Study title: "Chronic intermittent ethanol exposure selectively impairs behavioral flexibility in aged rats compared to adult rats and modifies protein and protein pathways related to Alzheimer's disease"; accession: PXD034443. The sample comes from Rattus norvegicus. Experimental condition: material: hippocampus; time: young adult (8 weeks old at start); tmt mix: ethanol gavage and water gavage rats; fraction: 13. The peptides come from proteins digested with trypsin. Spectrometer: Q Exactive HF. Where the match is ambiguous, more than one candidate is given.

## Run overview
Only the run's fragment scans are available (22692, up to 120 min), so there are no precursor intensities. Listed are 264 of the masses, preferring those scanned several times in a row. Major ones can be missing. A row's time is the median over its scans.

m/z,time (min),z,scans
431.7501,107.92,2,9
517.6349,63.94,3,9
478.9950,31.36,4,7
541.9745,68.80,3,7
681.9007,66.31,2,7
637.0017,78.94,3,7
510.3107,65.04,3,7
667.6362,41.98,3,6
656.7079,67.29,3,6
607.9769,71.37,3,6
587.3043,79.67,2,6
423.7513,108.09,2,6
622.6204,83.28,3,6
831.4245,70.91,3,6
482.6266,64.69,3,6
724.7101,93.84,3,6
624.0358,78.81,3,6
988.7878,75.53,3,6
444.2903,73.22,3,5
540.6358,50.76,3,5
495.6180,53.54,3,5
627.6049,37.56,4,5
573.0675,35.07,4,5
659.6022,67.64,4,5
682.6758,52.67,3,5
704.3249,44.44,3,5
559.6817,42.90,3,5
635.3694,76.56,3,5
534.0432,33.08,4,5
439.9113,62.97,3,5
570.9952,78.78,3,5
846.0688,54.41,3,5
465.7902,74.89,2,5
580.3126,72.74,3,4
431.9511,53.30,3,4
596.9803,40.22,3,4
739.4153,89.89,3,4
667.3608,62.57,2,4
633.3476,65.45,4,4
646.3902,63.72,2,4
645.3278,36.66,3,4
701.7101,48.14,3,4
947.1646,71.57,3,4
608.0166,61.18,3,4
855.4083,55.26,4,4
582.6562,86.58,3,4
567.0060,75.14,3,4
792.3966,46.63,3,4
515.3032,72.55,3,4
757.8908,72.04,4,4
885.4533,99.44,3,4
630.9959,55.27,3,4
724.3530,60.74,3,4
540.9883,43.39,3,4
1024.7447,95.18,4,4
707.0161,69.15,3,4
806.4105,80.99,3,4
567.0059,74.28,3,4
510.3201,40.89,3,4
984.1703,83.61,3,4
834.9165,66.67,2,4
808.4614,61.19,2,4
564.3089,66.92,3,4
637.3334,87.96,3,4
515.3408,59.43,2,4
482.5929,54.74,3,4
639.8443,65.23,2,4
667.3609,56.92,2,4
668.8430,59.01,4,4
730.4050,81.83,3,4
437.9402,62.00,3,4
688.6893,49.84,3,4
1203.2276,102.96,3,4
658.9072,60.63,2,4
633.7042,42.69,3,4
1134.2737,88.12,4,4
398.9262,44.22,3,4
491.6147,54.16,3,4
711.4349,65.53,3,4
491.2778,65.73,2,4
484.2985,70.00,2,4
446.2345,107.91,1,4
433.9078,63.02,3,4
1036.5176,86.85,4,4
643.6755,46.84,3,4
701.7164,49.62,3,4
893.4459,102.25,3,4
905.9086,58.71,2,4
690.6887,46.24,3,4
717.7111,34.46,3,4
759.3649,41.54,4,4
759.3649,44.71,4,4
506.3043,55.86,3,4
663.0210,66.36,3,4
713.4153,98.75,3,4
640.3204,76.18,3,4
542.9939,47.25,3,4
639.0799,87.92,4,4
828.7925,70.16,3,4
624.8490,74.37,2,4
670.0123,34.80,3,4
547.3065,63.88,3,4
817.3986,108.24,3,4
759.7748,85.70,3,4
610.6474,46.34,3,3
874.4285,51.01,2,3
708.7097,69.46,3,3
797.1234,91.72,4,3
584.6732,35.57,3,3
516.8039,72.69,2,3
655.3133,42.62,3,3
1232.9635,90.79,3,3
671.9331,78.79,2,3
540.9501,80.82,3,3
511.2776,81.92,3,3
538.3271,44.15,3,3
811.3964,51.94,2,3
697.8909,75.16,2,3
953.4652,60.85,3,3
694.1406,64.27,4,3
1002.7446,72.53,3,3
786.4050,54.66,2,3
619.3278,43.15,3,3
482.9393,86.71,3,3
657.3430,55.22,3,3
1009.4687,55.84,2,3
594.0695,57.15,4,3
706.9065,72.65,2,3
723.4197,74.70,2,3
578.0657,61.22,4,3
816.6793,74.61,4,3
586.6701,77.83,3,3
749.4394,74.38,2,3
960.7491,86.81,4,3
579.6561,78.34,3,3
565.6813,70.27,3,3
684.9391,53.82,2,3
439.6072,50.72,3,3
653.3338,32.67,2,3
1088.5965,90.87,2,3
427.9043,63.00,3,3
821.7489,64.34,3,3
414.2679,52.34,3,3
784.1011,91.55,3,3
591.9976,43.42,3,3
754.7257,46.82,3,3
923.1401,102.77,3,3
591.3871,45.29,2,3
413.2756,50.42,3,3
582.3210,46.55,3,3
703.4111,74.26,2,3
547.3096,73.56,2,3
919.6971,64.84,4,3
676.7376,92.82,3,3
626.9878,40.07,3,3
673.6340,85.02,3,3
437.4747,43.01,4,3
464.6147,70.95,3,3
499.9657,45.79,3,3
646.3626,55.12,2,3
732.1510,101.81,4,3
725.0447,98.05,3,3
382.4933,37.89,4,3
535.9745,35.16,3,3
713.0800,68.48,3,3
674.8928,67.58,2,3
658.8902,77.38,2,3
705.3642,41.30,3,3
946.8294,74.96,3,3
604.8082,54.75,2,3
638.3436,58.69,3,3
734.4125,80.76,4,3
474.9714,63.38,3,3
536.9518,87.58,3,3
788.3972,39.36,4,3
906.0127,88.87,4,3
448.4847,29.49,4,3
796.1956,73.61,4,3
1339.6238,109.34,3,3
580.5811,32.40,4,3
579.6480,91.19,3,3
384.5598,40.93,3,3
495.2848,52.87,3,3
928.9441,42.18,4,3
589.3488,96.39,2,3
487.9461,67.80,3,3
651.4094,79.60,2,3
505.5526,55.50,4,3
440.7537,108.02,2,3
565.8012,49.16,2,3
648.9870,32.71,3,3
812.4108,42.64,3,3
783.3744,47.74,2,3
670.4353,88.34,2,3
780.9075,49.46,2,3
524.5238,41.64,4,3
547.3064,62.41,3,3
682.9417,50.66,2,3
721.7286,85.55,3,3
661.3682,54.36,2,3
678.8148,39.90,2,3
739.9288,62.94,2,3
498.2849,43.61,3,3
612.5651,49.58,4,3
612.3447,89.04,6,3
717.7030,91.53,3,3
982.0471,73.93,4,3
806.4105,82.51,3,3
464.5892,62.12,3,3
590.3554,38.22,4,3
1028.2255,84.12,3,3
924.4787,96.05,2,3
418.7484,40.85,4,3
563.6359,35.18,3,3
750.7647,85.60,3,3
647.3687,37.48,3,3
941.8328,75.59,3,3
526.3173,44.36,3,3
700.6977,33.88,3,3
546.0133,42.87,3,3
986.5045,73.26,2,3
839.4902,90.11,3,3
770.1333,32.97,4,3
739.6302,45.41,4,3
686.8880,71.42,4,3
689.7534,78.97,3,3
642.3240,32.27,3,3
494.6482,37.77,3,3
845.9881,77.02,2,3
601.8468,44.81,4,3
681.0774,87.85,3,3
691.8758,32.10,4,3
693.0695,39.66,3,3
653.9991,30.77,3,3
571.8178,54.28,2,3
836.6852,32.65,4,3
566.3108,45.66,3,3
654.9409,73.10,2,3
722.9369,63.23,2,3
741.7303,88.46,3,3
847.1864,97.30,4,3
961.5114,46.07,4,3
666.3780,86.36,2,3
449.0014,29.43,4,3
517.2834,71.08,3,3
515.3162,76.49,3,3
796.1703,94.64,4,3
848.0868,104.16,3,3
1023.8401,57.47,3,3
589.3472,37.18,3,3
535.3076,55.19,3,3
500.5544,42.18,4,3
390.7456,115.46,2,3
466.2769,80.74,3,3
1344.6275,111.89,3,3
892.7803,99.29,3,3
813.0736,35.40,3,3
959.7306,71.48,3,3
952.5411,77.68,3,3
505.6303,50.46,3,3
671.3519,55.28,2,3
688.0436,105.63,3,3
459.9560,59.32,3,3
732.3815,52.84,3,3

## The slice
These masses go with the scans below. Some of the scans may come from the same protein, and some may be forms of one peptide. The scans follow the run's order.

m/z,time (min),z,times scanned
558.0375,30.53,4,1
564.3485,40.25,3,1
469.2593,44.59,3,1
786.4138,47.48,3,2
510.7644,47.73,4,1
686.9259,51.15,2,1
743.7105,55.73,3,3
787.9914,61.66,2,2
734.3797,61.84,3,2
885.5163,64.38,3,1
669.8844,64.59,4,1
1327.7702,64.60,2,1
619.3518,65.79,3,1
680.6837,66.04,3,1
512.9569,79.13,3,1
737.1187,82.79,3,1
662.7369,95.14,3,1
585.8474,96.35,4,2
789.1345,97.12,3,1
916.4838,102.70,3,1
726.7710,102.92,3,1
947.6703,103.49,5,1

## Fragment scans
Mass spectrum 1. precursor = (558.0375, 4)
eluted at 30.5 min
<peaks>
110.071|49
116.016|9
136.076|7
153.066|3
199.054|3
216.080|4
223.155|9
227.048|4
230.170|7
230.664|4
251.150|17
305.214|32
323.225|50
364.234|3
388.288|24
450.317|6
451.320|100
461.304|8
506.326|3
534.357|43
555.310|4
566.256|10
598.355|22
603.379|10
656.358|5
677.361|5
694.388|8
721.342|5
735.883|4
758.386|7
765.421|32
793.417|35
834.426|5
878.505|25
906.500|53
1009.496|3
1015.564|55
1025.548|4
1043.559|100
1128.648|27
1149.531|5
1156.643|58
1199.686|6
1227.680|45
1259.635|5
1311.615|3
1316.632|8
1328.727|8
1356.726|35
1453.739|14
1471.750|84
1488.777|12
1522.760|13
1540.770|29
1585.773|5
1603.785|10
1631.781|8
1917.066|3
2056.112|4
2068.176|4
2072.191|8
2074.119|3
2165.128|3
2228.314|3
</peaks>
Peptide call: (tmtpro)-YSTHLHLAEDC(cam)M(ox)K(tmtpro)
Reliability: near certain
Runners-up: none close
Protein: Syntaxin-binding protein 1 (Stxbp1, P61765)
Peak assignments: 451.320: y_1 +K(tmtpro); 598.355: y_2 +M(ox); 758.386: y_3 +C(cam); 555.310: b_2 +(tmtpro)-YS; 656.358: b_3 +T; 793.417: b_4 +H; 906.500: b_5 +L; 1043.559: b_6 +H; 1156.643: b_7 +L; 1227.680: b_8 +A; 1356.726: b_9 +E; 1471.750: b_10 +D; 1631.781: b_11 +C(cam); 534.357: y_2-CH4SO; 694.388: y_3-CH4SO; 1009.496: y_6-CH4SO; 1259.635: y_8-CH4SO; 1025.548: b_6-H2O; 1453.739: b_10-H2O; 765.421: a_4; 878.505: a_5; 1015.564: a_6; 1128.648: a_7; 1199.686: a_8; 1328.727: a_9; 1603.785: a_11; 223.155: internal-HL-CO; 251.150: internal-HL; 364.234: internal-LHL; 110.071: H immonium; 136.076: Y immonium; 305.214: whole tag

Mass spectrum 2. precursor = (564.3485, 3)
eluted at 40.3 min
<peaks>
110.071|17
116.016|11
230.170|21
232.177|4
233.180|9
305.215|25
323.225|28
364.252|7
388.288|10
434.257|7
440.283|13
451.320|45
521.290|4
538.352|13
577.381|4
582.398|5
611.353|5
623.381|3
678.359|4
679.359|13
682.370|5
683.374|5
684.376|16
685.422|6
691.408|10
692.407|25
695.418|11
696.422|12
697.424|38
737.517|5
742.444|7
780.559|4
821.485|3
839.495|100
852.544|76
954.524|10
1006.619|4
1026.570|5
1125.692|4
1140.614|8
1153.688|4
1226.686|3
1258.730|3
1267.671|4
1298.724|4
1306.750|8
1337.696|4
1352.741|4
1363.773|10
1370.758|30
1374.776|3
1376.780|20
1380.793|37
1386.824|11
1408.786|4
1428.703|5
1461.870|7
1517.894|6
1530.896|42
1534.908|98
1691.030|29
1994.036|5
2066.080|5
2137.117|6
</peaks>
Peptide call: (tmtpro)-K(tmtpro)DPGFSK(tmtpro)
Reliability: near certain
Runners-up: none close
Protein: Oxysterol-binding protein (Osbpl6, A6HMH4)
Peak assignments: 451.320: y_1 +K(tmtpro); 538.352: y_2 +S; 685.422: y_3 +F; 742.444: y_4 +G; 839.495: y_5 +P; 954.524: y_6 +D; 737.517: b_1 +(tmtpro)-K(tmtpro); 852.544: b_2 +D; 1006.619: b_4 +PG; 1153.688: b_5 +F; 821.485: y_5-H2O; 1125.692: a_5; 1691.030: parent; 305.215: whole tag

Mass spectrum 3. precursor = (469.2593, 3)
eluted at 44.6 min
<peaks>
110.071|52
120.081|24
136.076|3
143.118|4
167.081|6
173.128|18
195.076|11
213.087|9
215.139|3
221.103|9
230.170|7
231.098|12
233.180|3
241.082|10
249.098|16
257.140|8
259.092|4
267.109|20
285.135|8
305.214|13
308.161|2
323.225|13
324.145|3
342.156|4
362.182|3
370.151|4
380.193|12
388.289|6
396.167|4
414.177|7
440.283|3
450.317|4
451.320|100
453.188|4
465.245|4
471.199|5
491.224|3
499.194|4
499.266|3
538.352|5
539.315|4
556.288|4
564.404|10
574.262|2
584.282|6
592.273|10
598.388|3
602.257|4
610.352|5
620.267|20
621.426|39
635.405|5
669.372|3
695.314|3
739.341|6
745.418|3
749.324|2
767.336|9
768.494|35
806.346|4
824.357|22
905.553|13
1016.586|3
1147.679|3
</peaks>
Peptide call: EEIEHFGIK(tmtpro)
Reliability: near certain
Runners-up: none close
Protein: Septin-4 (Septin4, A0A096MJN4)
Peak assignments: 451.320: y_1 +K(tmtpro); 564.404: y_2 +I; 621.426: y_3 +G; 768.494: y_4 +F; 905.553: y_5 +H; 1147.679: y_7 +IE; 259.092: b_2 +EE; 1016.586: y_6-H2O; 241.082: b_2-H2O; 620.267: b_5-H2O; 767.336: b_6-H2O; 824.357: b_7-H2O; 231.098: a_2; 249.098: internal-EH-H2O; 257.140: internal-HF-CO; 267.109: internal-EH; 285.135: internal-HF; 342.156: internal-HFG; 362.182: internal-IEH-H2O; 380.193: internal-IEH; 396.167: internal-EHF-H2O; 414.177: internal-EHF; 471.199: internal-EHFG; 110.071: H immonium; 120.081: F immonium; 305.214: whole tag

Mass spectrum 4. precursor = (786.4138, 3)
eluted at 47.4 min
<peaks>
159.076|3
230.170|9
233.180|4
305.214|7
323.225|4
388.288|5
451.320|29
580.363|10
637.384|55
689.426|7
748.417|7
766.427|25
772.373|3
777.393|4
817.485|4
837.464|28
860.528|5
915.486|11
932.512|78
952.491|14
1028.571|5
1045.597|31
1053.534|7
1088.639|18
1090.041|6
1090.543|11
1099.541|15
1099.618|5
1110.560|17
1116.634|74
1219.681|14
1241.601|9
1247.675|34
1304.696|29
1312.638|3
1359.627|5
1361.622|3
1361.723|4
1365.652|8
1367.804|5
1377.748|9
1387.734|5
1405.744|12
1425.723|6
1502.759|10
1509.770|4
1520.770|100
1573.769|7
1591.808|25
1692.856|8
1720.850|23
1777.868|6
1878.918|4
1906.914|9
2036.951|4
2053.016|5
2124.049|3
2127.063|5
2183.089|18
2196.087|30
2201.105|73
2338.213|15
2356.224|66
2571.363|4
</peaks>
Peptide call: (tmtpro)-RVEQDLAMGTDAEGEK(tmtpro)
Reliability: near certain
Runners-up: none close
Protein: Syntaxin-binding protein 1 (Stxbp1, P61765)
Peak assignments: 451.320: y_1 +K(tmtpro); 580.363: y_2 +E; 637.384: y_3 +G; 766.427: y_4 +E; 837.464: y_5 +A; 952.491: y_6 +D; 1053.534: y_7 +T; 1110.560: y_8 +G; 1241.601: y_9 +M; 1312.638: y_10 +A; 1425.723: y_11 +L; 689.426: b_3 +(tmtpro)-RVE; 817.485: b_4 +Q; 932.512: b_5 +D; 1045.597: b_6 +L; 1116.634: b_7 +A; 1247.675: b_8 +M; 1304.696: b_9 +G; 1405.744: b_10 +T; 1520.770: b_11 +D; 1591.808: b_12 +A; 1720.850: b_13 +E; 1777.868: b_14 +G; 1906.914: b_15 +E; 748.417: y_4-H2O; 1878.918: y_15-H2O; 915.486: b_5-NH3; 1028.571: b_6-NH3; 1387.734: b_10-H2O; 1502.759: b_11-H2O; 1088.639: a_7; 1219.681: a_8; 1377.748: a_10; 1692.856: a_13; 159.076: internal-GT; 305.214: whole tag

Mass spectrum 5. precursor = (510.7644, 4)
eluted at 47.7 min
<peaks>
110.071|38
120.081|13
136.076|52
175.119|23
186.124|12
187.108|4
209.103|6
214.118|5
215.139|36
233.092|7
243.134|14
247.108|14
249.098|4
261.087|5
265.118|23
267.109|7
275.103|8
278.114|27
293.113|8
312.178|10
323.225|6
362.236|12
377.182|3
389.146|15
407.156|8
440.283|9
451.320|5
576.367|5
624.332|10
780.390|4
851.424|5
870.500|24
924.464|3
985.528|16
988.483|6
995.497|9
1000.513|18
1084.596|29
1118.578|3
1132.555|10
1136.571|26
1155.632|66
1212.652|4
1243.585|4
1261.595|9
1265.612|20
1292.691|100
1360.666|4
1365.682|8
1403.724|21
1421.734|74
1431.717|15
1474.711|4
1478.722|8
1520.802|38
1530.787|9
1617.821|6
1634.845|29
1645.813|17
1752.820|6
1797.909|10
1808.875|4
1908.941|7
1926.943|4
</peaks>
Peptide call: (tmtpro)-IEYNVEHAVDYVER
Reliability: very likely
Runners-up: none close
Protein: Syntaxin-1A (Stx1a, P32851)
Peak assignments: 175.119: y_1 +R; 780.390: y_6; 851.424: y_7 +A; 988.483: y_8 +H; 924.464: b_13-H2O 2+; 110.071: H immonium; 136.076: Y immonium

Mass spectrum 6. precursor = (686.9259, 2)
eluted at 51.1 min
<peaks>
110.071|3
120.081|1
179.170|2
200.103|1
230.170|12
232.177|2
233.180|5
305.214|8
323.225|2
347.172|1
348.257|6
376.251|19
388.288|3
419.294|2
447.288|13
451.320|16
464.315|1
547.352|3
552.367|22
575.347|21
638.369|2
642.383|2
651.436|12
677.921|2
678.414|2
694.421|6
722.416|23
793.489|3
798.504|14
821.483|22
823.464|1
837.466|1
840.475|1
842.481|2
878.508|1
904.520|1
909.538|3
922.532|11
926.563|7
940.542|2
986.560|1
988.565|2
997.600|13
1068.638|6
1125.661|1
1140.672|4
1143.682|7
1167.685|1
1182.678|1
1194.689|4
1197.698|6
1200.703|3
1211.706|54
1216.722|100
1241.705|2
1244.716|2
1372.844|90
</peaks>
Peptide call: (tmtpro)-AAQFVTK(tmtpro)
Reliability: near certain
Runners-up: none close
Protein: Sortilin-related receptor (Sorl1, P0DSP1)
Peak assignments: 451.320: y_1 +K(tmtpro); 552.367: y_2 +T; 651.436: y_3 +V; 798.504: y_4 +F; 926.563: y_5 +Q; 997.600: y_6 +A; 376.251: b_1 +(tmtpro)-A; 447.288: b_2 +A; 575.347: b_3 +Q; 722.416: b_4 +F; 821.483: b_5 +V; 922.532: b_6 +T; 909.538: y_5-NH3; 904.520: b_6-H2O; 348.257: a_1; 419.294: a_2; 547.352: a_3; 694.421: a_4; 793.489: a_5; 677.921: parent-H2O 2+; 678.414: parent-NH3 2+; 1372.844: parent; 347.172: internal-AQF; 120.081: F immonium; 305.214: whole tag

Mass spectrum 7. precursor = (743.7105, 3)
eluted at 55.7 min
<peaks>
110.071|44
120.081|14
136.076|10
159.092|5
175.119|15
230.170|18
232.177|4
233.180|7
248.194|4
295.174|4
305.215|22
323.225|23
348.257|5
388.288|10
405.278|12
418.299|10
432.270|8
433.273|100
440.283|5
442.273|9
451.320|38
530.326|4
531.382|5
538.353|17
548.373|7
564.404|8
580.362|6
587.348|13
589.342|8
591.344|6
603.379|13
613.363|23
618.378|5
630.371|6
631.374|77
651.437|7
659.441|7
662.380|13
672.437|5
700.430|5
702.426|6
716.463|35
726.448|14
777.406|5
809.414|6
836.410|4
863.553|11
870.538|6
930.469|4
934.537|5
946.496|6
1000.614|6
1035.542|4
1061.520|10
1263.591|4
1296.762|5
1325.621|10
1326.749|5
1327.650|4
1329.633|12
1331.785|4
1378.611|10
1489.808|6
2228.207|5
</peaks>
Peptide call: (tmtpro)-HFLEDN(deam)SDDAELSK(tmtpro)
Reliability: near certain
Runners-up: none close
Protein: Septin-4 (Septin4, A0A096MJN4)
Peak assignments: 451.320: y_1 +K(tmtpro); 538.353: y_2 +S; 651.437: y_3 +L; 442.273: b_1 +(tmtpro)-H; 589.342: b_2 +F; 295.174: b_2 2+; 702.426: b_3 +L; 946.496: b_5 +ED; 1061.520: b_6 +N(deam); 1263.591: b_8 +SD; 1378.611: b_9 +D; 110.071: H immonium; 120.081: F immonium; 305.215: whole tag

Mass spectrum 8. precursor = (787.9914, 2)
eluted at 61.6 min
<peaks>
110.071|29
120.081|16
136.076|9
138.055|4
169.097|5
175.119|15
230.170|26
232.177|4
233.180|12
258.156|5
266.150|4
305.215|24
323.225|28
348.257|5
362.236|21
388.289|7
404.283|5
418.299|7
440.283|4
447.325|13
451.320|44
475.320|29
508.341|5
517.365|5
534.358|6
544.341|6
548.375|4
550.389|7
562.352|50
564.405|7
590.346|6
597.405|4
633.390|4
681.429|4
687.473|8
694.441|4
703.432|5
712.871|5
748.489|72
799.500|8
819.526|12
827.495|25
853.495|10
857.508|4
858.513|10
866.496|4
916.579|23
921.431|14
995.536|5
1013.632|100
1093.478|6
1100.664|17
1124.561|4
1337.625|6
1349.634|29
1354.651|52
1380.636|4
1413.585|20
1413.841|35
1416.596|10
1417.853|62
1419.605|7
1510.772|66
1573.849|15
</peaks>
Peptide call: (tmtpro)-GISPPAPSLK(tmtpro)
Reliability: near certain
Runners-up: none close
Protein: Sortilin-related receptor (Sorl1, P0DSP1)
Peak assignments: 451.320: y_1 +K(tmtpro); 564.405: y_2 +L; 748.489: y_4 +PS; 819.526: y_5 +A; 916.579: y_6 +P; 1013.632: y_7 +P; 1100.664: y_8 +S; 362.236: b_1 +(tmtpro)-G; 475.320: b_2 +I; 562.352: b_3 +S; 827.495: b_6 +PPA; 544.341: b_3-H2O; 447.325: a_2; 534.358: a_3; 799.500: a_6; 266.150: internal-PPA; 305.215: whole tag

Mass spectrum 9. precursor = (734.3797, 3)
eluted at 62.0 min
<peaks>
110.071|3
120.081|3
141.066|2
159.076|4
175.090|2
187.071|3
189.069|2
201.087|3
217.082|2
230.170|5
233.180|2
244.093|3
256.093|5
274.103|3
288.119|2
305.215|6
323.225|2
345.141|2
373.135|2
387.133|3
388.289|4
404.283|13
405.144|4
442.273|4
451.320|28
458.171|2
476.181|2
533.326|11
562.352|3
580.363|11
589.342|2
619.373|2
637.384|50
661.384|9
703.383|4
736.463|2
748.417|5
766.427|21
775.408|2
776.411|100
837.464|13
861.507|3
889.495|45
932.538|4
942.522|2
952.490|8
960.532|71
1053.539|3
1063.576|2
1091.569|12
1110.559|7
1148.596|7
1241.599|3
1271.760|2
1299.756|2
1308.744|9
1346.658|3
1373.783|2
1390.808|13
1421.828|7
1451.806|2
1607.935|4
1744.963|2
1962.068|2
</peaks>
Against scan 4, this peptide measures about 156.10 Da lighter. Shared peaks include that scan's y_2, y_3, y_4, y_5, y_6, y_7, y_8 and y_9. Shifted by that mass: scan 4's b_3 to 533.326 (b_2 here), b_4 to 661.384 (b_3 here), b_5 to 776.411 (b_4 here), b_6 to 889.495 (b_5 here), b_7 to 960.532 (b_6 here).
Peptide call: (tmtpro)-VEQDLAMGTDAEGEK(tmtpro)
Reliability: near certain
Runners-up: none close
Protein: Syntaxin-binding protein 1 (Stxbp1, P61765)
Peak assignments: 451.320: y_1 +K(tmtpro); 580.363: y_2 +E; 637.384: y_3 +G; 766.427: y_4 +E; 837.464: y_5 +A; 952.490: y_6 +D; 1053.539: y_7 +T; 1110.559: y_8 +G; 1241.599: y_9 +M; 404.283: b_1 +(tmtpro)-V; 533.326: b_2 +E; 661.384: b_3 +Q; 776.411: b_4 +D; 889.495: b_5 +L; 960.532: b_6 +A; 1091.569: b_7 +M; 1148.596: b_8 +G; 562.352: y_2-H2O; 619.373: y_3-H2O; 748.417: y_4-H2O; 942.522: b_6-H2O; 1346.658: b_10-H2O; 932.538: a_6; 1063.576: a_7; 141.066: internal-GT-H2O; 159.076: internal-GT; 187.071: internal-DA; 189.069: internal-MG; 201.087: internal-AE; 217.082: internal-TD; 244.093: internal-QD; 256.093: internal-GTD-H2O; 274.103: internal-GTD; 288.119: internal-TDA; 345.141: internal-GTDA; 373.135: internal-EQD; 405.144: internal-MGTD; 305.215: whole tag

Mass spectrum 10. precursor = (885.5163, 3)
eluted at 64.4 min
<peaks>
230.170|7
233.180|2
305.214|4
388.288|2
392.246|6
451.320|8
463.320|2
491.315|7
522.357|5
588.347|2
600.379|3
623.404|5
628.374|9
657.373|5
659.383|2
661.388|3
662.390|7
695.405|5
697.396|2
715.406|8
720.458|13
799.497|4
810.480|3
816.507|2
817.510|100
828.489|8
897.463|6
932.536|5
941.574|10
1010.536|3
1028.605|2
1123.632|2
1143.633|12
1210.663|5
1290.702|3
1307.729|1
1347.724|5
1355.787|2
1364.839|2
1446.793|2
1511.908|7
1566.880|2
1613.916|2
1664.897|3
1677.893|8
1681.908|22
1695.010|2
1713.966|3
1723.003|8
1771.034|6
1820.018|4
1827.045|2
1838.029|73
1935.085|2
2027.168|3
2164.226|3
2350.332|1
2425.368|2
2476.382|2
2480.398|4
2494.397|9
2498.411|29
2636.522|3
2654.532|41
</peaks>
Peptide call: (tmtpro)-SVHSLISDFK(tmtpro)DPPTAK(tmtpro)
Reliability: near certain
Runners-up: none close
Protein: Syntaxin-binding protein 1 (Stxbp1, P61765)
Peak assignments: 451.320: y_1 +K(tmtpro); 522.357: y_2 +A; 623.404: y_3 +T; 720.458: y_4 +P; 817.510: y_5 +P; 932.536: y_6 +D; 1364.839: y_7 +K(tmtpro); 1511.908: y_8 +F; 1713.966: y_10 +SD; 1827.045: y_11 +I; 2027.168: y_13 +SL; 2164.226: y_14 +H; 392.246: b_1 +(tmtpro)-S; 491.315: b_2 +V; 628.374: b_3 +H; 715.406: b_4 +S; 828.489: b_5 +L; 941.574: b_6 +I; 1028.605: b_7 +S; 1143.633: b_8 +D; 1290.702: b_9 +F; 1723.003: b_10 +K(tmtpro); 1838.029: b_11 +D; 1935.085: b_12 +P; 799.497: y_5-H2O; 1123.632: y_15-NH3 2+; 697.396: b_4-H2O; 810.480: b_5-H2O; 1820.018: b_11-H2O; 463.320: a_2; 600.379: a_3; 1695.010: a_10; 2654.532: parent; 695.405: internal-DFK(tmtpro); 305.214: whole tag

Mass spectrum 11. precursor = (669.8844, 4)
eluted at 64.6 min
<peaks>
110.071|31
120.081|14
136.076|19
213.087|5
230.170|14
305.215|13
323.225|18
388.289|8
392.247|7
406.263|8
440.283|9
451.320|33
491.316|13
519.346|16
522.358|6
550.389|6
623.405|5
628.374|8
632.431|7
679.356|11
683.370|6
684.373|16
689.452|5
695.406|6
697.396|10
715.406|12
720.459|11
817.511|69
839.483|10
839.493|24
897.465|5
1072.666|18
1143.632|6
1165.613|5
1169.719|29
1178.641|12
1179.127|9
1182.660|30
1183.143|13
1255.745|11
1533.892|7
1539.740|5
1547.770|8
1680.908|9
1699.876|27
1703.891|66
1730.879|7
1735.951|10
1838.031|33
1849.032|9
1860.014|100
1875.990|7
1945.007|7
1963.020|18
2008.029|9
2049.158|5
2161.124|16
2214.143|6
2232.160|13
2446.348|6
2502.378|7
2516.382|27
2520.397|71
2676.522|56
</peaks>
Against scan 10, the neutral mass is about 21.98 Da heavier. Shared peaks include that scan's b_3, b_4, b_8, y_1, y_2, y_3, y_4 and y_5. Moved by the same mass: that scan's b_11 to 1860.014, y_8 to 1533.892, y_10 to 1735.951, y_11 to 1849.032, y_13 to 2049.158.
Peptide call: (tmtpro)-SVHSLISDFK(tmtpro)DPPTAK(tmtpro) and a sodium ion in place of a proton (+21.982 Da), position not fixed by the fragments
Reliability: very likely
Runners-up: none close
Protein: Syntaxin-binding protein 1 (Stxbp1, P61765)
Peak assignments: 451.320: y_1 +K(tmtpro); 522.358: y_2 +A; 623.405: y_3 +T; 720.459: y_4 +P; 817.511: y_5 +P; 1533.892: y_8 +FK(tmtpro)D(na); 1735.951: y_10 +SD; 1849.032: y_11 +I; 2049.158: y_13 +SL; 392.247: b_1 +(tmtpro)-S; 491.316: b_2 +V; 628.374: b_3 +H; 715.406: b_4 +S; 1143.632: b_8; 1860.014: b_11 +FK(tmtpro)D(na); 697.396: b_4-H2O; 2676.522: parent; 695.406: internal-DFK(tmtpro); 110.071: H immonium; 120.081: F immonium; 305.215: whole tag

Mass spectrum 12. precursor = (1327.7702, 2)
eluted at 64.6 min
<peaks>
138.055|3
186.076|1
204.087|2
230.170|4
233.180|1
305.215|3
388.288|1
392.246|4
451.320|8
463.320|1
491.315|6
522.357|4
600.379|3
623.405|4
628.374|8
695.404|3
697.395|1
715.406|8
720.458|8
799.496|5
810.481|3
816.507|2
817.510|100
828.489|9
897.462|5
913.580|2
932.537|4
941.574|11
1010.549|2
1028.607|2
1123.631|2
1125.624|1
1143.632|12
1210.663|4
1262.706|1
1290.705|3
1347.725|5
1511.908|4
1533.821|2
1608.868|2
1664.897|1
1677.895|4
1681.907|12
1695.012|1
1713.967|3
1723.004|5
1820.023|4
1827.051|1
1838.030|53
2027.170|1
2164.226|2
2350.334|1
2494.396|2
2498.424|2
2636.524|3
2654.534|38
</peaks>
Same neutral mass as scan 10, at another charge and at about the same time. Recurring here: scan 10's y_4, y_5, y_6, y_8, y_10, y_11, y_13 and y_14.
Peptide call: (tmtpro)-SVHSLISDFK(tmtpro)DPPTAK(tmtpro)
Reliability: near certain
Runners-up: none close
Protein: Syntaxin-binding protein 1 (Stxbp1, P61765)
Peak assignments: 451.320: y_1 +K(tmtpro); 522.357: y_2 +A; 623.405: y_3 +T; 720.458: y_4 +P; 817.510: y_5 +P; 932.537: y_6 +D; 1511.908: y_8 +FK(tmtpro); 1713.967: y_10 +SD; 1827.051: y_11 +I; 2027.170: y_13 +SL; 2164.226: y_14 +H; 392.246: b_1 +(tmtpro)-S; 491.315: b_2 +V; 628.374: b_3 +H; 715.406: b_4 +S; 828.489: b_5 +L; 941.574: b_6 +I; 1028.607: b_7 +S; 1143.632: b_8 +D; 1290.705: b_9 +F; 1723.004: b_10 +K(tmtpro); 1838.030: b_11 +D; 799.496: y_5-H2O; 1123.631: y_15-NH3 2+; 697.395: b_4-H2O; 810.481: b_5-H2O; 1125.624: b_8-H2O; 1820.023: b_11-H2O; 463.320: a_2; 600.379: a_3; 913.580: a_6; 1262.706: a_9; 1695.012: a_10; 2654.534: parent; 695.404: internal-DFK(tmtpro); 305.215: whole tag

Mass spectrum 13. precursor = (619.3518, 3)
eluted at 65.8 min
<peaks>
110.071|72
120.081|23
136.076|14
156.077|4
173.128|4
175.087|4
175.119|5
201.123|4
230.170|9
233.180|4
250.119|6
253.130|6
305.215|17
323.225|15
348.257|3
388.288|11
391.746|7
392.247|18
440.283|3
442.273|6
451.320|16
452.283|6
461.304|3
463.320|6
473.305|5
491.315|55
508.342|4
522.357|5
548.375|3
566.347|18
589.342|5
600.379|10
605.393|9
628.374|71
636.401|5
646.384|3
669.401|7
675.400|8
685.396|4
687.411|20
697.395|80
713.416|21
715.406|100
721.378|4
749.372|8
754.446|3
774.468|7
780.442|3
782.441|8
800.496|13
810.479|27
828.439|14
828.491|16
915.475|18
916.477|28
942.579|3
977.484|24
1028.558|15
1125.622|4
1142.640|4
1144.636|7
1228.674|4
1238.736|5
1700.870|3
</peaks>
Relative to scan 12, this peptide measures about 798.49 Da lighter. Recurring here: that scan's b_1, b_2, b_3, b_4 and b_5. Shifted by that mass: that scan's y_8 to 713.416 (y_3 here), y_10 to 915.475 (y_5 here), y_11 to 1028.558 (y_6 here), y_13 to 1228.674 (y_8 here).
Peptide call: (tmtpro)-SVHSLISDFK(tmtpro)D
Reliability: near certain
Runners-up: none close
Protein: Syntaxin-binding protein 1 (Stxbp1, P61765)
Peak assignments: 566.347: y_2 +K(tmtpro)D; 713.416: y_3 +F; 828.439: y_4 +D; 915.475: y_5 +S; 1028.558: y_6 +I; 1228.674: y_8 +SL; 392.247: b_1 +(tmtpro)-S; 491.315: b_2 +V; 628.374: b_3 +H; 715.406: b_4 +S; 828.491: b_5 +L; 473.305: b_2-H2O; 697.395: b_4-H2O; 810.479: b_5-H2O; 1125.622: b_8-H2O; 463.320: a_2; 600.379: a_3; 687.411: a_4; 800.496: a_5; 173.128: internal-SL-CO; 201.123: internal-SL; 782.441: internal-SDFK(tmtpro); 110.071: H immonium; 120.081: F immonium; 305.215: whole tag

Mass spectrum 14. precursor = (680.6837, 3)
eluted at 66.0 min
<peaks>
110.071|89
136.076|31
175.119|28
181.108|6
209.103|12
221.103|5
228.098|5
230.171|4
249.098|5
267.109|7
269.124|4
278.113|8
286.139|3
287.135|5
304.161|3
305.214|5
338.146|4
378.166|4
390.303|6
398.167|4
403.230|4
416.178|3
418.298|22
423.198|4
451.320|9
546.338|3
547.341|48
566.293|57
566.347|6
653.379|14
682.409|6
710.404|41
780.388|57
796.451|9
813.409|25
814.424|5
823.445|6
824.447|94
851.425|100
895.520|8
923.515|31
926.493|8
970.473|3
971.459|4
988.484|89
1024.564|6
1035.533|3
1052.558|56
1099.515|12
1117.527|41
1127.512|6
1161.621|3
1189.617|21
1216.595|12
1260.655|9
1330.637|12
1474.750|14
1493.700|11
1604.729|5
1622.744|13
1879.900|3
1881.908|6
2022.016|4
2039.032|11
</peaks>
The same neutral mass as scan 5, at another charge, but 18 min later. The peaks in common include scan 5's y_1, y_6, y_7 and y_8.
Peptide call: (tmtpro)-IEYNVEHAVDYVER
Reliability: near certain
Runners-up: none close
Protein: Syntaxin-1A (Stx1a, P32851)
Peak assignments: 175.119: y_1 +R; 304.161: y_2 +E; 403.230: y_3 +V; 566.293: y_4 +Y; 780.388: y_6 +VD; 851.425: y_7 +A; 988.484: y_8 +H; 1117.527: y_9 +E; 1216.595: y_10 +V; 1330.637: y_11 +N; 1493.700: y_12 +Y; 1622.744: y_13 +E; 418.298: b_1 +(tmtpro)-I; 547.341: b_2 +E; 710.404: b_3 +Y; 824.447: b_4 +N; 923.515: b_5 +V; 1052.558: b_6 +E; 1189.617: b_7 +H; 1260.655: b_8 +A; 1474.750: b_10 +VD; 287.135: y_2-NH3; 970.473: y_8-H2O; 971.459: y_8-NH3; 1099.515: y_9-H2O; 1604.729: y_13-H2O; 1035.533: b_6-NH3; 390.303: a_1; 682.409: a_3; 796.451: a_4; 895.520: a_5; 1024.564: a_6; 1161.621: a_7; 181.108: internal-HA-CO; 209.103: internal-HA; 249.098: internal-EH-H2O; 267.109: internal-EH; 278.113: internal-YN; 286.139: internal-AVD; 338.146: internal-EHA; 378.166: internal-VDY; 423.198: internal-HAVD; 110.071: H immonium; 136.076: Y immonium; 305.214: whole tag

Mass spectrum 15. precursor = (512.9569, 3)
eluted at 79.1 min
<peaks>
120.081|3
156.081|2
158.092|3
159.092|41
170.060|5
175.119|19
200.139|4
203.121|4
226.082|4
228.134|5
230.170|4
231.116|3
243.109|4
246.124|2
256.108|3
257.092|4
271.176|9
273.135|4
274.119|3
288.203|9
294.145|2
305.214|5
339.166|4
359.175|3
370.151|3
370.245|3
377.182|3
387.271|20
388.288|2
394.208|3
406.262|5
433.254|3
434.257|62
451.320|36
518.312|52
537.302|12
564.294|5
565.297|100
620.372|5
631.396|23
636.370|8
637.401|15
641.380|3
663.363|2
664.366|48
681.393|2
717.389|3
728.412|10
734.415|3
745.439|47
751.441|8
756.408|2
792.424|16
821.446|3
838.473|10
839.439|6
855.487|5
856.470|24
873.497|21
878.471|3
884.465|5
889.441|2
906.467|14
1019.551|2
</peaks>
Peptide call: (tmtpro)-EMVQNLMVLR
Reliability: near certain
Runners-up: none close
Protein: Glucose-6-phosphate 1-dehydrogenase (G6pdx, P05370)
Peak assignments: 175.119: y_1 +R; 288.203: y_2 +L; 387.271: y_3 +V; 518.312: y_4 +M; 631.396: y_5 +L; 745.439: y_6 +N; 873.497: y_7 +Q; 434.257: b_1 +(tmtpro)-E; 565.297: b_2 +M; 664.366: b_3 +V; 792.424: b_4 +Q; 906.467: b_5 +N; 1019.551: b_6 +L; 158.092: y_1-NH3; 271.176: y_2-NH3; 370.245: y_3-NH3; 728.412: y_6-NH3; 856.470: y_7-NH3; 889.441: b_5-NH3; 406.262: a_1; 537.302: a_2; 636.370: a_3; 878.471: a_5; 200.139: internal-VQ-CO; 203.121: internal-MV-CO; 228.134: internal-VQ; 231.116: internal-MV; 243.109: internal-QN; 359.175: internal-MVQ; 305.214: whole tag

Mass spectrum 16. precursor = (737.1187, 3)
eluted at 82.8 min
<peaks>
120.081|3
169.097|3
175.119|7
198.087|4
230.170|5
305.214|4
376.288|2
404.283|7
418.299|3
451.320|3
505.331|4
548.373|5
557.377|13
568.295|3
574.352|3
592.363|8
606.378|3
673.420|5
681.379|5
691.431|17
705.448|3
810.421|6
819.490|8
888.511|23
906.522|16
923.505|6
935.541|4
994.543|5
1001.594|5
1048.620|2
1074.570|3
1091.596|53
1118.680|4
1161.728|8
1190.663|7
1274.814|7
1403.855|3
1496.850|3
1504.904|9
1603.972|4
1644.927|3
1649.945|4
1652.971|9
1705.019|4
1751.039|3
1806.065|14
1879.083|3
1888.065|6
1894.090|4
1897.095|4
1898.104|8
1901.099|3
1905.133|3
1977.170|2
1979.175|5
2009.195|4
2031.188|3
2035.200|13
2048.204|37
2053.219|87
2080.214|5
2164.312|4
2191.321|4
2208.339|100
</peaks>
Peptide call: (tmtpro)-VTTVTEIGK(tmtpro)DVIGLR
Reliability: near certain
Runners-up: none close
Protein: Coatomer subunit alpha (Copa, G3V6T1)
Peak assignments: 175.119: y_1 +R; 557.377: y_5; 1161.728: y_8 +GK(tmtpro)D; 1274.814: y_9 +I; 1403.855: y_10 +E; 1504.904: y_11 +T; 1603.972: y_12 +V; 1705.019: y_13 +T; 1806.065: y_14 +T; 404.283: b_1 +(tmtpro)-V; 505.331: b_2 +T; 606.378: b_3 +T; 705.448: b_4 +V; 935.541: b_6 +TE; 1048.620: b_7 +I; 1652.971: b_10 +GK(tmtpro)D; 1905.133: b_13-NH3; 376.288: a_1; 305.214: whole tag
Probable co-eluting peptide: (tmtpro)-ISSVQSIVPALEIANAHR [z=3] - 568.295: y_5; 592.363: b_3; 681.379: y_6; 691.431: b_4; 810.421: y_7; 819.490: b_5; 906.522: b_6; 923.505: y_8; 994.543: y_9; 1091.596: y_10; 1118.680: b_8; 1190.663: y_11; 1898.104: b_16

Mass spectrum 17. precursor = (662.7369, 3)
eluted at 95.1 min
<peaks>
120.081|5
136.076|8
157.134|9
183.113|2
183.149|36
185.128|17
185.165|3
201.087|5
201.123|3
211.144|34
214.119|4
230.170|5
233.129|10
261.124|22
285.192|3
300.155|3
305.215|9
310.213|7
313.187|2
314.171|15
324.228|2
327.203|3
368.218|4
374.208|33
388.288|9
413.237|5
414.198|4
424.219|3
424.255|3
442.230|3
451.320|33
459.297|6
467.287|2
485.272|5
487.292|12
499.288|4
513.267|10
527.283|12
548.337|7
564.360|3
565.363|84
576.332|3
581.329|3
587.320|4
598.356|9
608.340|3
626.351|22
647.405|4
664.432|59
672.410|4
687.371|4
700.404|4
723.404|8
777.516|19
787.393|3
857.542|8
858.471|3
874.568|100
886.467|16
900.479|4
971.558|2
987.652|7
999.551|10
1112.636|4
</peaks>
Peptide call: IAEVGGVPYLLPLVNK(tmtpro)
Reliability: near certain
Runners-up: none close
Protein: Ester hydrolase C11orf54 homolog (Q5U2Q3)
Peak assignments: 451.320: y_1 +K(tmtpro); 565.363: y_2 +N; 664.432: y_3 +V; 777.516: y_4 +L; 874.568: y_5 +P; 987.652: y_6 +L; 185.128: b_2 +IA; 314.171: b_3 +E; 413.237: b_4 +V; 527.283: b_6 +GG; 626.351: b_7 +V; 723.404: b_8 +P; 886.467: b_9 +Y; 999.551: b_10 +L; 1112.636: b_11 +L; 548.337: y_2-NH3; 647.405: y_3-NH3; 857.542: y_5-NH3; 608.340: b_7-H2O; 157.134: a_2; 499.288: a_6; 598.356: a_7; 858.471: a_9; 971.558: a_10; 183.149: internal-LP-CO; 201.087: internal-AE; 211.144: internal-LP; 214.119: internal-VN; 233.129: internal-PY-CO; 261.124: internal-PY; 300.155: internal-AEV; 310.213: internal-PLV; 313.187: internal-VGGV; 324.228: internal-LLP; 327.203: internal-LVN; 374.208: internal-PYL; 424.255: internal-PLVN; 487.292: internal-PYLL; 136.076: Y immonium; 305.215: whole tag

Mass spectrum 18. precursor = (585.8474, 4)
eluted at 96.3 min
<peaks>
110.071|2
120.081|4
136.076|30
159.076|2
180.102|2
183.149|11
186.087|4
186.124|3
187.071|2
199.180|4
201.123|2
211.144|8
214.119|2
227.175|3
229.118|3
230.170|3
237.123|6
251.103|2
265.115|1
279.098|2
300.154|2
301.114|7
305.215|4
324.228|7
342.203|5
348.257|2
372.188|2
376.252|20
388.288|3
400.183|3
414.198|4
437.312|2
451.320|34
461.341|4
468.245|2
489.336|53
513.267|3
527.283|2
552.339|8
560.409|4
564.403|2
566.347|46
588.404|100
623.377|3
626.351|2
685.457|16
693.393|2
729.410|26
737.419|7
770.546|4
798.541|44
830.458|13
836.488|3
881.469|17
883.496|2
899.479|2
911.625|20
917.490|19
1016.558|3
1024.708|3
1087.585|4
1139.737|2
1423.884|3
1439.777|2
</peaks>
Peptide call: (tmtpro)-AIVPILLDANVSTYDK(tmtpro)
Reliability: near certain
Runners-up: none close
Protein: Syntaxin-binding protein 1 (Stxbp1, P61765)
Peak assignments: 451.320: y_1 +K(tmtpro); 566.347: y_2 +D; 729.410: y_3 +Y; 830.458: y_4 +T; 917.490: y_5 +S; 1016.558: y_6 +V; 376.252: b_1 +(tmtpro)-A; 489.336: b_2 +I; 588.404: b_3 +V; 685.457: b_4 +P; 798.541: b_5 +I; 911.625: b_6 +L; 1024.708: b_7 +L; 1139.737: b_8 +D; 1423.884: b_11 +ANV; 899.479: y_5-H2O; 348.257: a_1; 461.341: a_2; 560.409: a_3; 770.546: a_5; 159.076: internal-DA-CO; 183.149: internal-PI-CO; 186.087: internal-AN; 186.124: internal-NV-CO; 187.071: internal-DA; 199.180: internal-IL-CO; 201.123: internal-LD-CO; 211.144: internal-PI; 214.119: internal-NV; 227.175: internal-IL; 229.118: internal-LD; 251.103: internal-YD-CO; 279.098: internal-YD; 300.154: internal-LDA; 301.114: internal-DAN; 324.228: internal-PIL; 342.203: internal-LLD; 372.188: internal-ANVS; 400.183: internal-DANV; 414.198: internal-LDAN; 437.312: internal-PILL; 552.339: internal-PILLD; 623.377: internal-PILLDA; 136.076: Y immonium; 305.215: whole tag

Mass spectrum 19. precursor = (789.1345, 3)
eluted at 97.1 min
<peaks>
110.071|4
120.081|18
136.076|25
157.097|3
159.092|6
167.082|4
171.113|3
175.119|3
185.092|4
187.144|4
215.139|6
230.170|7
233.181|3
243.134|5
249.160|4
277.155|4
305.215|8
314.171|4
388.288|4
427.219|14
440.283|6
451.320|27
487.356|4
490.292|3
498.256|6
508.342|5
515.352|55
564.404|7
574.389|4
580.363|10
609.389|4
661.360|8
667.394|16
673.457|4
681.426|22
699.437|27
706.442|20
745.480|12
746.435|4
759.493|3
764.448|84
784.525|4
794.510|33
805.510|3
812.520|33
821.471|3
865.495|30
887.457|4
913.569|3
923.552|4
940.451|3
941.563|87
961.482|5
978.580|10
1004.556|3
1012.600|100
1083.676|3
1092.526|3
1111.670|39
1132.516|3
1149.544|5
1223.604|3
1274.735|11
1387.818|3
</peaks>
Peptide call: (tmtpro)-PLPSLEAVYLITPSEK(tmtpro)
Reliability: near certain
Runners-up: none close
Protein: Syntaxin-binding protein 1 (Stxbp1, P61765)
Peak assignments: 451.320: y_1 +K(tmtpro); 580.363: y_2 +E; 667.394: y_3 +S; 764.448: y_4 +P; 865.495: y_5 +T; 978.580: y_6 +I; 515.352: b_2 +(tmtpro)-PL; 699.437: b_4 +PS; 812.520: b_5 +L; 941.563: b_6 +E; 1012.600: b_7 +A; 1111.670: b_8 +V; 1274.735: b_9 +Y; 1387.818: b_10 +L; 746.435: y_4-H2O; 681.426: b_4-H2O; 794.510: b_5-H2O; 923.552: b_6-H2O; 487.356: a_2; 784.525: a_5; 913.569: a_6; 1083.676: a_8; 157.097: internal-PS-CO; 167.082: internal-PS-H2O; 171.113: internal-AV; 185.092: internal-PS; 187.144: internal-IT-CO; 215.139: internal-IT; 243.134: internal-LE; 249.160: internal-YL-CO; 277.155: internal-YL; 314.171: internal-LEA; 427.219: internal-PSLE; 498.256: internal-PSLEA; 136.076: Y immonium; 305.215: whole tag

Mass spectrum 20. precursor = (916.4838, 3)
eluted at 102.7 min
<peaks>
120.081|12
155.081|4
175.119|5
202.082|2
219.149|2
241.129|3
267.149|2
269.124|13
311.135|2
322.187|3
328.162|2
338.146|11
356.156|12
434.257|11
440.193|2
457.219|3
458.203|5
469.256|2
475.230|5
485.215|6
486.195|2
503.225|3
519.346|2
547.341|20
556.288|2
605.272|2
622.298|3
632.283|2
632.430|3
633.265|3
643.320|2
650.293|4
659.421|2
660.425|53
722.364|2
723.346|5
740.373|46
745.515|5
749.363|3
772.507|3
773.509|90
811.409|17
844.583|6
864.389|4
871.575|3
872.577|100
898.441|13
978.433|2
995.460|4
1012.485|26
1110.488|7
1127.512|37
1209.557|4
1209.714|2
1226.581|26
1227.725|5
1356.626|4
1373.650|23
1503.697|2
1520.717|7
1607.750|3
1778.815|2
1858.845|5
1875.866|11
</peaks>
Peptide call: (tmtpro)-EILLVPGNSFFVDNSAPSSFFR
Reliability: near certain
Runners-up: none close
Protein: Kynurenine/alpha-aminoadipate aminotransferase, mitochondrial (Aadat, Q64602)
Peak assignments: 175.119: y_1 +R; 322.187: y_2 +F; 469.256: y_3 +F; 556.288: y_4 +S; 643.320: y_5 +S; 740.373: y_6 +P; 811.409: y_7 +A; 898.441: y_8 +S; 1012.485: y_9 +N; 1127.512: y_10 +D; 1226.581: y_11 +V; 1373.650: y_12 +F; 1520.717: y_13 +F; 1607.750: y_14 +S; 1778.815: y_16 +GN; 1875.866: y_17 +P; 434.257: b_1 +(tmtpro)-E; 547.341: b_2 +I; 660.425: b_3 +L; 773.509: b_4 +L; 872.577: b_5 +V; 1227.725: b_9; 722.364: y_6-H2O; 723.346: y_6-NH3; 995.460: y_9-NH3; 1110.488: y_10-NH3; 1209.557: y_11-NH3; 1356.626: y_12-NH3; 1503.697: y_13-NH3; 1858.845: y_17-NH3; 1209.714: b_9-H2O; 519.346: a_2; 632.430: a_3; 745.515: a_4; 844.583: a_5; 155.081: internal-PG; 202.082: internal-NS; 269.124: internal-PGN; 356.156: internal-PGNS; 503.225: internal-PGNSF; 650.293: internal-PGNSFF; 120.081: F immonium

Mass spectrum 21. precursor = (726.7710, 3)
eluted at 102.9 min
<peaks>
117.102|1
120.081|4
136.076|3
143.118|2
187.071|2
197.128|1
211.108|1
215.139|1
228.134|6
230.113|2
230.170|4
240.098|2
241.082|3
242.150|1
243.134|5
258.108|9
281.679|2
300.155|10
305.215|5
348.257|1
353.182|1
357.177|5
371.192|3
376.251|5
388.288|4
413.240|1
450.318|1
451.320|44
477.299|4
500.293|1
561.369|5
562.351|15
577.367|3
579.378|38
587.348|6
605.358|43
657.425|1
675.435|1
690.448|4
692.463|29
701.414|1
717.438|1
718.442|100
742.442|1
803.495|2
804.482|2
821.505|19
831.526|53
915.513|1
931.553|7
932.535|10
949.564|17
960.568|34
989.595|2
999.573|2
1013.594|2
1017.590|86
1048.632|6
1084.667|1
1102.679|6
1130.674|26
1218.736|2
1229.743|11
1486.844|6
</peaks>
Peptide call: (tmtpro)-ATQLLEGLVQELQK(tmtpro)
Reliability: near certain
Runners-up: none close
Protein: Signal transducer and activator of transcription 5B (Stat5b, P52632) (or a close relative)
Peak assignments: 451.320: y_1 +K(tmtpro); 579.378: y_2 +Q; 692.463: y_3 +L; 821.505: y_4 +E; 949.564: y_5 +Q; 1048.632: y_6 +V; 1218.736: y_8 +GL; 376.251: b_1 +(tmtpro)-A; 477.299: b_2 +T; 605.358: b_3 +Q; 718.442: b_4 +L; 831.526: b_5 +L; 960.568: b_6 +E; 1017.590: b_7 +G; 1130.674: b_8 +L; 1229.743: b_9 +V; 1486.844: b_11 +QE; 561.369: y_2-H2O; 562.351: y_2-NH3; 281.679: y_2-NH3 2+; 675.435: y_3-NH3; 803.495: y_4-H2O; 804.482: y_4-NH3; 931.553: y_5-H2O; 932.535: y_5-NH3; 587.348: b_3-H2O; 701.414: b_4-NH3; 999.573: b_7-H2O; 348.257: a_1; 577.367: a_3; 690.448: a_4; 989.595: a_7; 1102.679: a_8; 187.071: internal-EG; 215.139: internal-LE-CO; 228.134: internal-VQ; 230.113: internal-TQ; 240.098: internal-QE-H2O; 242.150: internal-QL; 243.134: internal-LE; 258.108: internal-QE; 300.155: internal-LEG; 353.182: internal-QEL-H2O; 357.177: internal-VQE; 371.192: internal-QEL; 413.240: internal-LLEG; 305.215: whole tag

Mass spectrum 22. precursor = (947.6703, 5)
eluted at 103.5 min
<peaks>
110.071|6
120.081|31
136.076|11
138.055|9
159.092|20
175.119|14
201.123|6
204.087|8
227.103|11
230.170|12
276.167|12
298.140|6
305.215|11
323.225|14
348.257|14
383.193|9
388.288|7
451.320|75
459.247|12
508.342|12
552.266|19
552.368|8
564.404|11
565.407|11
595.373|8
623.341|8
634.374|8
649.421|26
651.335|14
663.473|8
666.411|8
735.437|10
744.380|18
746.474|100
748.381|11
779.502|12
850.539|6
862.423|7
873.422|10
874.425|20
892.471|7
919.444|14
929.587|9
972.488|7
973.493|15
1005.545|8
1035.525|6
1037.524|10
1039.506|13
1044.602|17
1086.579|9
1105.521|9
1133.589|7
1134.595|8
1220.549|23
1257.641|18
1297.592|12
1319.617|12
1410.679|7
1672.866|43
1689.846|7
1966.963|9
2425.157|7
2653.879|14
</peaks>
Peptide call: (tmtpro)-GQEEGGGWDVEEDLELPPELDVPSGVAGGAEDGFFVPPTK(tmtpro)
Reliability: very likely
Runners-up: none close
Protein: Coatomer subunit alpha (Copa, G3V6T1)
Peak assignments: 451.320: y_1 +K(tmtpro); 552.368: y_2 +T; 649.421: y_3 +P; 746.474: y_4 +P; 748.381: b_4; 862.423: b_6 +GG; 919.444: b_7 +G; 1105.521: b_8 +W; 1220.549: b_9 +D; 1319.617: b_10 +V; 552.266: internal-PPELD; 651.335: internal-PPELDV; 120.081: F immonium; 159.092: W immonium; 305.215: whole tag

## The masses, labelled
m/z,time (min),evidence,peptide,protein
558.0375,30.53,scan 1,(tmtpro)-YSTHLHLAEDC(cam)M(ox)K(tmtpro),Stxbp1
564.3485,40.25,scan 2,(tmtpro)-K(tmtpro)DPGFSK(tmtpro),Osbpl6
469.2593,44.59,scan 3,EEIEHFGIK(tmtpro),Septin4
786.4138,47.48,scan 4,(tmtpro)-RVEQDLAMGTDAEGEK(tmtpro),Stxbp1
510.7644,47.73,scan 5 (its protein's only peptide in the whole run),(tmtpro)-IEYNVEHAVDYVER,Stx1a (rests on one peptide)
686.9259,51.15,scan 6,(tmtpro)-AAQFVTK(tmtpro),Sorl1
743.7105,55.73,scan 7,(tmtpro)-HFLEDN(deam)SDDAELSK(tmtpro),Septin4
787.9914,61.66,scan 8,(tmtpro)-GISPPAPSLK(tmtpro),Sorl1
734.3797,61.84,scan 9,(tmtpro)-VEQDLAMGTDAEGEK(tmtpro),Stxbp1
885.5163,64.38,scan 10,(tmtpro)-SVHSLISDFK(tmtpro)DPPTAK(tmtpro),Stxbp1
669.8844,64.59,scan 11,(tmtpro)-SVHSLISDFK(tmtpro)DPPTAK(tmtpro) with a sodium ion in place of a proton (+21.982 Da) (unlocalised),Stxbp1
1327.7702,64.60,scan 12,(tmtpro)-SVHSLISDFK(tmtpro)DPPTAK(tmtpro),Stxbp1
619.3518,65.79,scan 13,(tmtpro)-SVHSLISDFK(tmtpro)D,Stxbp1
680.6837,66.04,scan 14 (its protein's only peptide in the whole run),(tmtpro)-IEYNVEHAVDYVER,Stx1a (rests on one peptide)
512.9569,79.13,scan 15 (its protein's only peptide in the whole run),(tmtpro)-EMVQNLMVLR,G6pdx (rests on one peptide)
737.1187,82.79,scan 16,(tmtpro)-VTTVTEIGK(tmtpro)DVIGLR,Copa
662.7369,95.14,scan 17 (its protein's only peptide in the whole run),IAEVGGVPYLLPLVNK(tmtpro),Ester hydrolase C11orf54 homolog (Q5U2Q3) (rests on one peptide)
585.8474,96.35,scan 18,(tmtpro)-AIVPILLDANVSTYDK(tmtpro),Stxbp1
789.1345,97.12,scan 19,(tmtpro)-PLPSLEAVYLITPSEK(tmtpro),Stxbp1
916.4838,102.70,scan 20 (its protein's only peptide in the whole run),(tmtpro)-EILLVPGNSFFVDNSAPSSFFR,Aadat (rests on one peptide)
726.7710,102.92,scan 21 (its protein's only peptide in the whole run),(tmtpro)-ATQLLEGLVQELQK(tmtpro),Stat5b (or a close relative) (rests on one peptide)
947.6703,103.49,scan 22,(tmtpro)-GQEEGGGWDVEEDLELPPELDVPSGVAGGAEDGFFVPPTK(tmtpro),Copa

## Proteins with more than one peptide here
- Scans 1, 4, 9, 10, 11, 12, 13, 18 and 19: 7 peptides of Syntaxin-binding protein 1 (Stxbp1, P61765). These scans cover residues 67-98, 344-356, 367-382 and 389-404 of its 594 residues.
- Scans 3 and 7: 2 peptides of Septin-4 (Septin4, A0A096MJN4). These scans cover residues 4-17 and 289-297 of its 459 residues.
- Scans 6 and 8: 2 peptides of Sortilin-related receptor (Sorl1, P0DSP1). These scans cover residues 337-343 and 1841-1850 of its 2215 residues.
- Scans 16 and 22: 2 peptides of Coatomer subunit alpha (Copa, G3V6T1). These scans cover residues 876-915 and 1206-1220 of its 1227 residues.